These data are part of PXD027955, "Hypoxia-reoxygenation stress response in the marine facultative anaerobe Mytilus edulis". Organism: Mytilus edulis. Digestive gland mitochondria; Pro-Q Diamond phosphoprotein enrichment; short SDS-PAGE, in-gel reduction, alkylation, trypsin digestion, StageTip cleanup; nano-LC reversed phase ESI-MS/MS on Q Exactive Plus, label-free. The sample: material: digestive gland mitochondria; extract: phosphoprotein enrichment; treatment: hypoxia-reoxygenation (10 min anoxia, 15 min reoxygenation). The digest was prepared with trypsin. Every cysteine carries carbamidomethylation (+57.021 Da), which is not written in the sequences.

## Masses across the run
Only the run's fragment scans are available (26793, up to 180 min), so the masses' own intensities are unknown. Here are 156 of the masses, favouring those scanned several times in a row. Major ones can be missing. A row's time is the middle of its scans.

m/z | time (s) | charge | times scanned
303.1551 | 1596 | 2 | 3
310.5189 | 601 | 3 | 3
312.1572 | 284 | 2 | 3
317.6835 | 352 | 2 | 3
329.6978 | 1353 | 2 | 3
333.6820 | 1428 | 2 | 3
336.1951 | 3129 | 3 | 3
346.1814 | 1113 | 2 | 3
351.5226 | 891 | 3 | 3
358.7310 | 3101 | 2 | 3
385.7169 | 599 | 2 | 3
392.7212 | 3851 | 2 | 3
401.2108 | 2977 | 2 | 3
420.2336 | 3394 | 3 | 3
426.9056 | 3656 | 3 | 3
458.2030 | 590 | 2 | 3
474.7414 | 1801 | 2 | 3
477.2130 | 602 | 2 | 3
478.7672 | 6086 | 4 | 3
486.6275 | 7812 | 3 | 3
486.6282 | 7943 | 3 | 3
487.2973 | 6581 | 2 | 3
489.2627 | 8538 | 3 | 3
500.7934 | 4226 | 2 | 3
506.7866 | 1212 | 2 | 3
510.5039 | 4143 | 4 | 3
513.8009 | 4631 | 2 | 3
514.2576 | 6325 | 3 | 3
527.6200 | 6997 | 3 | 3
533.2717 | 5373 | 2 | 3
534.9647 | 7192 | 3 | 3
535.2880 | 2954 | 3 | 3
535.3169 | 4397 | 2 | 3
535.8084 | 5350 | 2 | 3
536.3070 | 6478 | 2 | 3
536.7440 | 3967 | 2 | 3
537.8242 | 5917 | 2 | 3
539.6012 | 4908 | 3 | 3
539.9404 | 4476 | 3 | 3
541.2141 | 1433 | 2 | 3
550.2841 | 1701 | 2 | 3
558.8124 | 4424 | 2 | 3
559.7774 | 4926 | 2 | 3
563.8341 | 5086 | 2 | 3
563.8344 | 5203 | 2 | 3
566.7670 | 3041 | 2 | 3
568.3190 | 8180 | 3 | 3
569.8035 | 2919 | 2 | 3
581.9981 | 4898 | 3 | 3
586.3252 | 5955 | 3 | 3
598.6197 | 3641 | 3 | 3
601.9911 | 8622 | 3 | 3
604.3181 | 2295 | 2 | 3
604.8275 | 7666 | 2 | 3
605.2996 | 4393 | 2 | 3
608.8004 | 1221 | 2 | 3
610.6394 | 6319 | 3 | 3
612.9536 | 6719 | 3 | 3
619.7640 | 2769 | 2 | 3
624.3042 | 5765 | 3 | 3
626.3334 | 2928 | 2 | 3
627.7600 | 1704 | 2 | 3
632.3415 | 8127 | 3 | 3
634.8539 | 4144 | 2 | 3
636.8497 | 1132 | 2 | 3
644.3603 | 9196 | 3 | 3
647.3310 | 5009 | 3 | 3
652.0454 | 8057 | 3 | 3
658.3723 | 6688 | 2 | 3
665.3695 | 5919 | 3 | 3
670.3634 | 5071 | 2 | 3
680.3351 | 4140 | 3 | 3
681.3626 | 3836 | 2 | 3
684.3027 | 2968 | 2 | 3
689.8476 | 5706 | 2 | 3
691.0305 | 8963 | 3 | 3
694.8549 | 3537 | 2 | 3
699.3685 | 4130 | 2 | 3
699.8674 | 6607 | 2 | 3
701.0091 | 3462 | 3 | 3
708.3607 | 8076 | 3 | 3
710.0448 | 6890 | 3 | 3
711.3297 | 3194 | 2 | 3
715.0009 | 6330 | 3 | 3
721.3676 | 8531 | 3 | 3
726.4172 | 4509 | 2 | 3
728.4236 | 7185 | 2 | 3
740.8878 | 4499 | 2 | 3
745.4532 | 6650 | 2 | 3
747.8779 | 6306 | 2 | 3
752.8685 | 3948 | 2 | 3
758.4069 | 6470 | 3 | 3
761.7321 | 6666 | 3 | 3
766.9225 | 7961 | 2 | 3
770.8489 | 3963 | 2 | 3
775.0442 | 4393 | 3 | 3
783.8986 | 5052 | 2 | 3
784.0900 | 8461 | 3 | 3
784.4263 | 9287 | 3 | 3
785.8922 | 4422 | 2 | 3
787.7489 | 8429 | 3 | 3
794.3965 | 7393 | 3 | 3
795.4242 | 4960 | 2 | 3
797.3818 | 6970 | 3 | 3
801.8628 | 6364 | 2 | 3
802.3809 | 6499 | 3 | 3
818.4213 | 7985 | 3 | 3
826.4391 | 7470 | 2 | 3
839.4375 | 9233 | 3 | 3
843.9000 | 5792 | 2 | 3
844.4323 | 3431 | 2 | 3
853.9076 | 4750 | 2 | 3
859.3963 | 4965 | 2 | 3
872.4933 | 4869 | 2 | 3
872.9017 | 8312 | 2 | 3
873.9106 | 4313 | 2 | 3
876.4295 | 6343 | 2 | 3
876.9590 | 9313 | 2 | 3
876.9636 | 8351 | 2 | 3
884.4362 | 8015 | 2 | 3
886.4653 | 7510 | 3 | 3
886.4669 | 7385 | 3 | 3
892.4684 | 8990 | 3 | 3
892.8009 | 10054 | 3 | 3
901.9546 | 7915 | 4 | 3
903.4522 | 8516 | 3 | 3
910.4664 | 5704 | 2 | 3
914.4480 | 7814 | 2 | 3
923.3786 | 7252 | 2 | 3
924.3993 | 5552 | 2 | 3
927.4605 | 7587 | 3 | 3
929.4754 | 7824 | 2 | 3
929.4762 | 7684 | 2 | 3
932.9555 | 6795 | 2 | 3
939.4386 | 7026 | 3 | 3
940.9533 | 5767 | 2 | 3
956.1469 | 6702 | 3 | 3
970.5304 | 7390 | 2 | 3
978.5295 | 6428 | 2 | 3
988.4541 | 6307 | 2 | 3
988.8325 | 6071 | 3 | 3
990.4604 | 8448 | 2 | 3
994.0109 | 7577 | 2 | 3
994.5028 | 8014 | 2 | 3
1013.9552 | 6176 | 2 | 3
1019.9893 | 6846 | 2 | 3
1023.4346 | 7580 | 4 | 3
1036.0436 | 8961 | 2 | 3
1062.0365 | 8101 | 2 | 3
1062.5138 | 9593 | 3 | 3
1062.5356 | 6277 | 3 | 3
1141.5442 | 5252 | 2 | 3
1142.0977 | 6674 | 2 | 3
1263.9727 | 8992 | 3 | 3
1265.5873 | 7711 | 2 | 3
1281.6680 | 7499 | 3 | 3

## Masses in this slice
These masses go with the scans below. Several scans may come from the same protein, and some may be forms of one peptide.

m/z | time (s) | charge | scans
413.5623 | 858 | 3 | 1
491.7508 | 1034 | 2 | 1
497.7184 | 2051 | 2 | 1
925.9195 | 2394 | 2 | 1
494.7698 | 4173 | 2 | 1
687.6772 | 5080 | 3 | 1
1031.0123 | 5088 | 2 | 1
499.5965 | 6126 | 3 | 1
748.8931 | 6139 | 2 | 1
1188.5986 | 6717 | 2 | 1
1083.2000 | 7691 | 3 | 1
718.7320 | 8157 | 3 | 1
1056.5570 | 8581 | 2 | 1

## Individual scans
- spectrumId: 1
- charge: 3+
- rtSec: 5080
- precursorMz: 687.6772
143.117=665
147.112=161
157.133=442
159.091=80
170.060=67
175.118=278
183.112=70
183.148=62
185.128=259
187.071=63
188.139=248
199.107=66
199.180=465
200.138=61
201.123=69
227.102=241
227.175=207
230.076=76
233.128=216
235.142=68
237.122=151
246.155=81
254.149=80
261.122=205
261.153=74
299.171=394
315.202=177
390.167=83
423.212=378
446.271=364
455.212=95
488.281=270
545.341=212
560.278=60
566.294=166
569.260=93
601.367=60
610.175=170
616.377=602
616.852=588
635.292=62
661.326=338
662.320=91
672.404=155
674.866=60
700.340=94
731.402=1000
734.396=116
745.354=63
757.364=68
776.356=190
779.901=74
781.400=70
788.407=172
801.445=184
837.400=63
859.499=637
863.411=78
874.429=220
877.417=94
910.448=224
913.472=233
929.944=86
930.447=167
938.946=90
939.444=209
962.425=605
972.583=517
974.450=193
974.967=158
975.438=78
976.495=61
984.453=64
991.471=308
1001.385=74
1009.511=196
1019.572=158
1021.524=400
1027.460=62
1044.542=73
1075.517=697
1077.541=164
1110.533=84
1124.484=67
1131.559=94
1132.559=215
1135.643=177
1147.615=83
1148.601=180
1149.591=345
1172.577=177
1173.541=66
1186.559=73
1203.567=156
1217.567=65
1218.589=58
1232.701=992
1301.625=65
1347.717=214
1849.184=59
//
Likeliest peptide: LAEGDNNDPYLKDAVSIAR
Chance of being right: 0.99
From: CYP3A (MEDL_13634, A0A8S3QVL4)
Explained peaks:
175.12 → y1
246.16 → y2
446.27 → y4
545.34 → y5
616.38 → y6
731.40 → y7
859.50 → y8
972.58 → y9
1135.64 → y10
1232.70 → y11
616.85 → y11^2
1347.72 → y12
788.41 → y14^2
874.43 → y16^2
938.95 → y17^2
185.13 → b2
779.90 → y14-NH3^2
837.40 → y15-NH3^2
929.94 → y17-H2O^2
930.45 → y17-NH3^2
157.13 → a2

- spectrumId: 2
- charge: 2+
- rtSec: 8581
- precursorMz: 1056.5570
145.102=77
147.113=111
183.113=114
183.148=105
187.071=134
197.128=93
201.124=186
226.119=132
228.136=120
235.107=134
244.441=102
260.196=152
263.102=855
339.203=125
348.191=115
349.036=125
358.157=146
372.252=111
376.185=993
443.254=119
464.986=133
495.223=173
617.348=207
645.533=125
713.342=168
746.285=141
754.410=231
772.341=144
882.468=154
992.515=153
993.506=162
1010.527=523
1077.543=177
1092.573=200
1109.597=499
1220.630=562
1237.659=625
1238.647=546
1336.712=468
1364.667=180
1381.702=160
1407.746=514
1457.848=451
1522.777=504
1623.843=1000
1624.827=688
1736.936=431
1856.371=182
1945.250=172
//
Likeliest peptide: FDIITDAVQVQQHLEDLK
Chance of being right: 0.99
From: GDAP1 (MEDL_45447, A0A8S3TGL8)
Explained peaks:
147.11 → y1
260.20 → y2
617.35 → y5
754.41 → y6
882.47 → y7
1010.53 → y8
1109.60 → y9
1237.66 → y10
1336.71 → y11
1407.75 → y12
1522.78 → y13
1623.84 → y14
1736.94 → y15
263.10 → b2
376.19 → b3
992.52 → y8-H2O
993.51 → y8-NH3
1092.57 → y9-NH3
1220.63 → y10-NH3
235.11 → a2
348.19 → a3
187.07 → internal DA
228.14 → internal VQ
495.22 → internal HLED

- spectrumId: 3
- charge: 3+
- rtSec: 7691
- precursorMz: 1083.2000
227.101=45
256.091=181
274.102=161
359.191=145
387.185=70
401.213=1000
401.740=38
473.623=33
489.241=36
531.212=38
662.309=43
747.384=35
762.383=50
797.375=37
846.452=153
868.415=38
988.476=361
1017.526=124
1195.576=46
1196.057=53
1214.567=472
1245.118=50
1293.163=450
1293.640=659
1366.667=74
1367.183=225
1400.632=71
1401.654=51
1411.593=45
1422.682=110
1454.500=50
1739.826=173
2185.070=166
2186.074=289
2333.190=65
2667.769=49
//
Likeliest peptide: GTDIQFPVGAIHR(+0.98)DPELWPEPEVFDPER
Chance of being right: 0.75
Alternative assignments: another sequence or form (prob. 0.25)
From: CYP3A (MEDL_13634, A0A8S3QVL4), if the peptide is right
Explained peaks:
401.21 → y3
762.38 → y6
988.48 → y8
1214.57 → y10
1400.63 → y11
1739.83 → y14
1195.58 → y20^2
1245.12 → y21^2
1293.64 → y22^2
1367.18 → y23^2
274.10 → b3
387.19 → b4
662.31 → b6
1017.53 → b18^2
1293.16 → b23^2
1366.67 → b24^2
1422.68 → y24-NH3^2
256.09 → b3-H2O
359.19 → a4
227.10 → internal PE

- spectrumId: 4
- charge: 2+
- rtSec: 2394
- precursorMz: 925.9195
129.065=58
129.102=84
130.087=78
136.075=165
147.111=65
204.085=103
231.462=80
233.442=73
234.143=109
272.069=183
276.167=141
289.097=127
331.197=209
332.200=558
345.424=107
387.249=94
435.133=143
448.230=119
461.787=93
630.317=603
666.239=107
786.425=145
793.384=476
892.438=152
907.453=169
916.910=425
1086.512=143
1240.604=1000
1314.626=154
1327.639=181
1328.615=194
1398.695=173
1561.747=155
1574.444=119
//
Likeliest peptide: unidentified
Some peaks fit a peptide that may have been co-isolated: QCYASPGGHVYPQETR [z=2] - y2 276.17, b2 289.10, y5 630.32, y6 793.38, y11 1240.60, y12 1327.64, y14 1561.75

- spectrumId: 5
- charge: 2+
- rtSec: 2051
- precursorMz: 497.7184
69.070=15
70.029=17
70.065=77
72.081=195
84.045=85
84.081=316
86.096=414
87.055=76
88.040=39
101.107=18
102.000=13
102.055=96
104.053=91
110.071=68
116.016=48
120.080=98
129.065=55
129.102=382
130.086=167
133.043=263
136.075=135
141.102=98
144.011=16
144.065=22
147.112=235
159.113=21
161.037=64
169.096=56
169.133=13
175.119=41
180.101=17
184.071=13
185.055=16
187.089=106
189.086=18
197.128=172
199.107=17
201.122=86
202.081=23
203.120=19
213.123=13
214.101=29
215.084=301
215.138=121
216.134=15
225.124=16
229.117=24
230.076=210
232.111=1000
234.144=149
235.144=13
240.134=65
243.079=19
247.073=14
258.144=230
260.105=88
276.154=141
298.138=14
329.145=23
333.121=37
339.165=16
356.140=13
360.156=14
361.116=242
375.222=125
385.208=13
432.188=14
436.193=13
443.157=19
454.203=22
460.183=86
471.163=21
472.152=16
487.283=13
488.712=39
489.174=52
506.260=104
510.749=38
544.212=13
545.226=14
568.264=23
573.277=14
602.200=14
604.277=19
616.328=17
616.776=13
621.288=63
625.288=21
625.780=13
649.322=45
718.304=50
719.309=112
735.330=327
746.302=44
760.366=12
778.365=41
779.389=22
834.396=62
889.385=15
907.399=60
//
Likeliest peptide: CVNDMVEK
Chance of being right: 0.99
From: CYP3A (MEDL_13634, A0A8S3QVL4)
Explained peaks:
147.11 → y1
276.15 → y2
375.22 → y3
506.26 → y4
621.29 → y5
735.33 → y6
834.40 → y7
260.11 → b2
489.17 → b4
129.10 → y1-H2O
130.09 → y1-NH3
258.14 → y2-H2O
718.30 → y6-NH3
356.14 → b3-H2O
471.16 → b4-H2O
472.15 → b4-NH3
602.20 → b5-H2O
133.04 → a1
232.11 → a2
488.71 → precursor-H2O^2
201.12 → internal VE-CO
202.08 → internal ND-CO
229.12 → internal VE
230.08 → internal ND
247.07 → internal DM
329.15 → internal VND
360.16 → internal MVE
361.12 → internal NDM
460.18 → internal VNDM
72.08 → imm. V
84.05 → imm. E-H2O
84.08 → imm. K-NH3
87.06 → imm. N
88.04 → imm. D
101.11 → imm. K
102.06 → imm. E
104.05 → imm. M

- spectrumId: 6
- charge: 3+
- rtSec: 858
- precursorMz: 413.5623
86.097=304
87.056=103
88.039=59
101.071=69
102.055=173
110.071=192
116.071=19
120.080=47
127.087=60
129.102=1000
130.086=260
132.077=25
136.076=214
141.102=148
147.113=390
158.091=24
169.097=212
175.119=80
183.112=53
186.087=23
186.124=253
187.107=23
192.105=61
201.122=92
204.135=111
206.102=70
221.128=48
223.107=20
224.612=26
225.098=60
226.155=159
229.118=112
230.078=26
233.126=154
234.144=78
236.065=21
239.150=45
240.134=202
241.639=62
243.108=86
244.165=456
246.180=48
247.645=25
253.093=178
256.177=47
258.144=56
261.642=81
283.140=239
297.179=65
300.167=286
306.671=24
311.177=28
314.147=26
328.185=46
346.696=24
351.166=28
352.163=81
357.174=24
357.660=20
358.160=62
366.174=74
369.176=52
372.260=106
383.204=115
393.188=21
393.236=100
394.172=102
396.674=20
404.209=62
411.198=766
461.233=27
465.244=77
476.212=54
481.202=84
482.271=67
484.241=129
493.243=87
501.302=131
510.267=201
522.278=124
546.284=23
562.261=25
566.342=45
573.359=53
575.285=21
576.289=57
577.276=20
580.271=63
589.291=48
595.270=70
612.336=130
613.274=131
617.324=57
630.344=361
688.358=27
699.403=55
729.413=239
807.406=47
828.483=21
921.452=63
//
Likeliest peptide: VRHEVADNIGK with an M+1 precursor
Chance of being right: 0.99
From: CYP3A (MEDL_13634, A0A8S3QVL4)
Explained peaks:
147.11 → y1
204.14 → y2
546.28 → y5
617.32 → y6
256.18 → b2
393.24 → b3
522.28 → b4
261.64 → b4^2
311.18 → b5^2
346.70 → b6^2
807.41 → b7
404.21 → b7^2
921.45 → b8
461.23 → b8^2
129.10 → y1-H2O
130.09 → y1-NH3
186.12 → y2-H2O
187.11 → y2-NH3
239.15 → b2-NH3
120.08 → b2-NH3^2
366.17 → internal HEV
86.10 → imm. L/I
87.06 → imm. N
88.04 → imm. D
102.06 → imm. E
110.07 → imm. H

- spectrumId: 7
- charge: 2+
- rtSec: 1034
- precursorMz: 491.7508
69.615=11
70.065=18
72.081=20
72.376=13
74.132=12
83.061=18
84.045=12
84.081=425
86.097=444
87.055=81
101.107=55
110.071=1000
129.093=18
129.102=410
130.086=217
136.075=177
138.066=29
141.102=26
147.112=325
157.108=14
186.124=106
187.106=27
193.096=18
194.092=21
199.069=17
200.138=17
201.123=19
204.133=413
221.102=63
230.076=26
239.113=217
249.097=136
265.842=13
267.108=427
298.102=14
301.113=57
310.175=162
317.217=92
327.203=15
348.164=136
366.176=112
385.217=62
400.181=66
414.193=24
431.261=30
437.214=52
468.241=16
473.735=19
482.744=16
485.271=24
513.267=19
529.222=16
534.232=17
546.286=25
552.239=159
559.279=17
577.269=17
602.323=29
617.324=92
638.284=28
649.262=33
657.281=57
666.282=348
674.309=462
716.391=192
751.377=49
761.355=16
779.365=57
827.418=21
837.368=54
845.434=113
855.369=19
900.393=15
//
Likeliest peptide: HEVADNIGK
Chance of being right: 0.99
From: CYP3A (MEDL_13634, A0A8S3QVL4)
Explained peaks:
147.11 → y1
204.13 → y2
317.22 → y3
431.26 → y4
546.29 → y5
617.32 → y6
716.39 → y7
845.43 → y8
267.11 → b2
366.18 → b3
437.21 → b4
552.24 → b5
666.28 → b6
779.37 → b7
129.10 → y1-H2O
130.09 → y1-NH3
186.12 → y2-H2O
187.11 → y2-NH3
827.42 → y8-H2O
249.10 → b2-H2O
348.16 → b3-H2O
534.23 → b5-H2O
761.36 → b7-H2O
239.11 → a2
638.28 → a6
482.74 → precursor-H2O^2
230.08 → internal DN
301.11 → internal ADN
400.18 → internal VADN
72.08 → imm. V
84.05 → imm. E-H2O
84.08 → imm. K-NH3
86.10 → imm. L/I
87.06 → imm. N
101.11 → imm. K
110.07 → imm. H
Apparently also in the isolation window: RLDSSDYK [z=2] - y2 310.18, b3 385.22, b5 559.28, b6 674.31, b7 837.37

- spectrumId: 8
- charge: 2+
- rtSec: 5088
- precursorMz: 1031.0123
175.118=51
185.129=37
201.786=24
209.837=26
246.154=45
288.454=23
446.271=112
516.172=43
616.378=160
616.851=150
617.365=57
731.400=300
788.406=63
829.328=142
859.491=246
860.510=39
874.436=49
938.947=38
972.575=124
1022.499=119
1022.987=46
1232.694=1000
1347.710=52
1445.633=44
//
The same neutral mass as scan 1, in a different charge state and at about the same time. The peaks in common include that scan's y8, y9, y11, y11^2, y12, y14^2, y16^2 and y17^2.
Likeliest peptide: LAEGDNNDPYLKDAVSIAR
Chance of being right: 0.99
From: CYP3A (MEDL_13634, A0A8S3QVL4)
Explained peaks:
175.12 → y1
246.15 → y2
446.27 → y4
616.38 → y6
731.40 → y7
859.49 → y8
972.58 → y9
1232.69 → y11
616.85 → y11^2
1347.71 → y12
788.41 → y14^2
874.44 → y16^2
938.95 → y17^2
185.13 → b2
829.33 → b8
1445.63 → b13
1022.50 → precursor-NH3^2

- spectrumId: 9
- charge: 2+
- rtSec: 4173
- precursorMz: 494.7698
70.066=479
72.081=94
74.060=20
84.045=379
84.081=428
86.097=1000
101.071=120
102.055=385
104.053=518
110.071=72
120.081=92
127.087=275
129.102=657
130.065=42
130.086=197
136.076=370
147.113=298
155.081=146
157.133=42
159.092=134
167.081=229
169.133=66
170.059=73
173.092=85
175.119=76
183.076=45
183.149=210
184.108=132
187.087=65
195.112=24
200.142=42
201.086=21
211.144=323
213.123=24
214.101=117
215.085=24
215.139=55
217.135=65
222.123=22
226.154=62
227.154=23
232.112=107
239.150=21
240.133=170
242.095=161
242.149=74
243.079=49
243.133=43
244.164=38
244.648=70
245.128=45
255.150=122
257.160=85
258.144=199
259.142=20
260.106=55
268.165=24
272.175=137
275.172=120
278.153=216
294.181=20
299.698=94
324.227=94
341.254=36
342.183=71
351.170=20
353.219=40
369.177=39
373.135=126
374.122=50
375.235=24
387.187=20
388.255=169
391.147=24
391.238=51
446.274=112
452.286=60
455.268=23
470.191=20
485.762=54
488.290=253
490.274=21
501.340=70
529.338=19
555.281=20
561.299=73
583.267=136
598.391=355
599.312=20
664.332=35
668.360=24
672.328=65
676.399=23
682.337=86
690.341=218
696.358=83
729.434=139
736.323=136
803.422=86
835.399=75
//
Likeliest peptide: QMMPLLQK
Chance of being right: 0.99
From: CYP3A (MEDL_13634, A0A8S3QVL4)
Explained peaks:
147.11 → y1
275.17 → y2
388.26 → y3
501.34 → y4
598.39 → y5
299.70 → y5^2
729.43 → y6
260.11 → b2
391.15 → b3
129.10 → y1-H2O
130.09 → y1-NH3
257.16 → y2-H2O
258.14 → y2-NH3
242.10 → b2-H2O
243.08 → b2-NH3
373.14 → b3-H2O
374.12 → b3-NH3
470.19 → b4-H2O
583.27 → b5-H2O
696.36 → b6-H2O
101.07 → a1
232.11 → a2
485.76 → precursor-H2O^2
324.23 → internal PLL
342.18 → internal MPL
452.29 → internal PLLQ
455.27 → internal MPLL
70.07 → imm. P
84.05 → imm. Q-NH3
84.08 → imm. K-NH3
86.10 → imm. L/I
104.05 → imm. M

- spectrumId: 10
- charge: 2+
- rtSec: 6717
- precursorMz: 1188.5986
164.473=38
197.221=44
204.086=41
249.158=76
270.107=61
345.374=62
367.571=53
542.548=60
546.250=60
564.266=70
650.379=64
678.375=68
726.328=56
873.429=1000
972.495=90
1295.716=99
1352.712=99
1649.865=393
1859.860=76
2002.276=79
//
Likeliest peptide: YIDTAYPAEGPLLVPGGESELGK
Chance of being right: 0.60
Alternative assignments: another sequence or form (prob. 0.40)
From: GDAP1 (MEDL_45447, A0A8S3TGL8), if the peptide is right
Explained peaks:
873.43 → y9
972.50 → y10
1295.72 → y13
1649.87 → y17
564.27 → b5
546.25 → b5-H2O
249.16 → a2

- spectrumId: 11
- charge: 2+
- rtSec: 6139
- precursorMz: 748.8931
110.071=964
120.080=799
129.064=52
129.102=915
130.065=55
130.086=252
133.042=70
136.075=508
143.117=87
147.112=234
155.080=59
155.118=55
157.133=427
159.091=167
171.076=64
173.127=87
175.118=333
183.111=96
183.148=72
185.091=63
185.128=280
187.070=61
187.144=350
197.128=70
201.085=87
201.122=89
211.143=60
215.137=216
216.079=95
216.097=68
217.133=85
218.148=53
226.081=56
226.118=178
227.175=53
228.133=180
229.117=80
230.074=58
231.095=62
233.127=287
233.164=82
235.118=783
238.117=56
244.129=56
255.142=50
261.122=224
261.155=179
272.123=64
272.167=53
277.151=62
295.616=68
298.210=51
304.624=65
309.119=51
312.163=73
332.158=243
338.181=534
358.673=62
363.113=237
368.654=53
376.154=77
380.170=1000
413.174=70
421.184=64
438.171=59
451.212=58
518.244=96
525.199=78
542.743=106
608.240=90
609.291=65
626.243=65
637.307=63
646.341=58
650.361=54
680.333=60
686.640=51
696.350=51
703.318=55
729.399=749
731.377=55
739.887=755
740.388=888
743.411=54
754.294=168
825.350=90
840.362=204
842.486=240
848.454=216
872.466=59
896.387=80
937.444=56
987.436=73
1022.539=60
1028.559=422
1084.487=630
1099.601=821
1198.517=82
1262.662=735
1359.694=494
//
Likeliest peptide: HPYAWLPFGVGPR
Chance of being right: 0.99
From: CYP3A (MEDL_13634, A0A8S3QVL4)
Explained peaks:
175.12 → y1
272.17 → y2
729.40 → y7
842.49 → y8
1028.56 → y9
1099.60 → y10
1262.66 → y11
235.12 → b2
255.14 → y2-NH3
312.16 → y3-NH3
380.17 → b3-H2O
451.21 → b4-H2O
739.89 → precursor-H2O^2
740.39 → precursor-NH3^2
155.08 → internal GP
183.15 → internal LP-CO
211.14 → internal LP
233.13 → internal PY-CO
261.12 → internal PY
332.16 → internal PYA
421.18 → internal YAW
110.07 → imm. H
120.08 → imm. F
136.08 → imm. Y
159.09 → imm. W

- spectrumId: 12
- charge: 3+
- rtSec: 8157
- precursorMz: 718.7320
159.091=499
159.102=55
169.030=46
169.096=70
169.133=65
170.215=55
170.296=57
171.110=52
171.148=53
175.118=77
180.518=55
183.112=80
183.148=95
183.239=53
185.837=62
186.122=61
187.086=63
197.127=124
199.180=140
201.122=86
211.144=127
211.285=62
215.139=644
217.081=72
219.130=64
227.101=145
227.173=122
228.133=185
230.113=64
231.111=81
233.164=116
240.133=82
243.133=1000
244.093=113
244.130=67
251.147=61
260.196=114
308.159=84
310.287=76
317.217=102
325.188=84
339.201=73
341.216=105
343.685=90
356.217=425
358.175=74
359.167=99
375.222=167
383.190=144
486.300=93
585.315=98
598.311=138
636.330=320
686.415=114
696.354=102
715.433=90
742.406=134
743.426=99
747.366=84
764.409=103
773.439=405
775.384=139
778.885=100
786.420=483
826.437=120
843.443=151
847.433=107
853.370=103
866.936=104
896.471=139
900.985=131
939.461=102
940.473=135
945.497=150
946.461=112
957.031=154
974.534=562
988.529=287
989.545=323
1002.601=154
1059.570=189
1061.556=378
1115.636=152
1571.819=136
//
Likeliest peptide: IELLNPLGDKSPIQNFLDK
Chance of being right: 0.99
From: Methylmalonyl-CoA epimerase, mitochondrial (MEDL_51473, A0A8S3TZP0)
Explained peaks:
375.22 → y3
636.33 → y5
974.53 → y8
1061.56 → y9
1571.82 → y14
786.42 → y14^2
843.44 → y15^2
243.13 → b2
356.22 → b3
244.13 → y2-H2O
747.37 → y6-NH3
215.14 → a2
325.19 → internal LNP
339.20 → internal PIQ
341.22 → internal LLN
383.19 → internal PLGD

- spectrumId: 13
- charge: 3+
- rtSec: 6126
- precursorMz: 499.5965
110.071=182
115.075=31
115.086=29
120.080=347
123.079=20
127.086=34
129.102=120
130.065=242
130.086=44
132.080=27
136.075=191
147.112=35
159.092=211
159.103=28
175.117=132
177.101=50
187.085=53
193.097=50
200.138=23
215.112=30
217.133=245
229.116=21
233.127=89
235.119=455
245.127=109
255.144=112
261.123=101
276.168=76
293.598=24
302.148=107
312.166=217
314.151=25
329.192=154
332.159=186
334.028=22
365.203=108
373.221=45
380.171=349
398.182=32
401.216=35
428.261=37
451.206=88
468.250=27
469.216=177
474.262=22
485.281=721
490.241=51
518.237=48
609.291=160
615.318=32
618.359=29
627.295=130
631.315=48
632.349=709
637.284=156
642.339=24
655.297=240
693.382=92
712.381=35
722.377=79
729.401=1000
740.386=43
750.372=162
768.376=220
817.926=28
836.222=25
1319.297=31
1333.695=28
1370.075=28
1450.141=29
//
Same neutral mass as scan 11, at another charge and at about the same time. The peaks in common include scan 11's b2, y1 and y7.
Likeliest peptide: HPYAWLPFGVGPR
Chance of being right: 0.99
From: CYP3A (MEDL_13634, A0A8S3QVL4)
Explained peaks:
175.12 → y1
329.19 → y3
428.26 → y4
485.28 → y5
632.35 → y6
729.40 → y7
365.20 → y7^2
235.12 → b2
398.18 → b3
469.22 → b4
655.30 → b5
768.38 → b6
255.14 → y2-NH3
312.17 → y3-NH3
468.25 → y5-NH3
615.32 → y6-NH3
712.38 → y7-NH3
380.17 → b3-H2O
451.21 → b4-H2O
637.28 → b5-H2O
750.37 → b6-H2O
740.39 → a6
217.13 → internal PF-CO
233.13 → internal PY-CO
245.13 → internal PF
261.12 → internal PY
302.15 → internal PFG
332.16 → internal PYA
401.22 → internal PFGV
518.24 → internal PYAW
110.07 → imm. H
120.08 → imm. F
136.08 → imm. Y
159.09 → imm. W

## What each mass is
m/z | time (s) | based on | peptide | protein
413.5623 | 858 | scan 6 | VRHEVADNIGK with an M+1 precursor | CYP3A (A0A8S3QVL4)
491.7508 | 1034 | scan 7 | HEVADNIGK | CYP3A (A0A8S3QVL4)
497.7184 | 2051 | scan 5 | CVNDMVEK | CYP3A (A0A8S3QVL4)
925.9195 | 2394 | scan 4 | unlabelled | -
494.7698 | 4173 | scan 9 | QMMPLLQK | CYP3A (A0A8S3QVL4)
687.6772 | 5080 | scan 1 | LAEGDNNDPYLKDAVSIAR | CYP3A (A0A8S3QVL4)
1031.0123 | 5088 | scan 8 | LAEGDNNDPYLKDAVSIAR | CYP3A (A0A8S3QVL4)
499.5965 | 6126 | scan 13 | HPYAWLPFGVGPR | CYP3A (A0A8S3QVL4)
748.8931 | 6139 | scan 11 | HPYAWLPFGVGPR | CYP3A (A0A8S3QVL4)
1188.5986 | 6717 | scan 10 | YIDTAYPAEGPLLVPGGESELGK (uncertain) | GDAP1 (A0A8S3TGL8), if the peptide is right
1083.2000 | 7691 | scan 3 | GTDIQFPVGAIHR(+0.98)DPELWPEPEVFDPER (uncertain) | CYP3A (A0A8S3QVL4), if the peptide is right
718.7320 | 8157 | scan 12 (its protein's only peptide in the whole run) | IELLNPLGDKSPIQNFLDK | Methylmalonyl-CoA epimerase, mitochondrial (A0A8S3TZP0) (rests on one peptide)
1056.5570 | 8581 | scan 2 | FDIITDAVQVQQHLEDLK | GDAP1 (A0A8S3TGL8)

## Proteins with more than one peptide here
- Scans 1, 5, 6, 7, 8, 9, 11 and 13: 6 peptides of CYP3A (MEDL_13634, A0A8S3QVL4). These scans cover residues 107-125, 147-162, 347-357 and 443-455 of its 577 residues. Scan 3 may belong here too.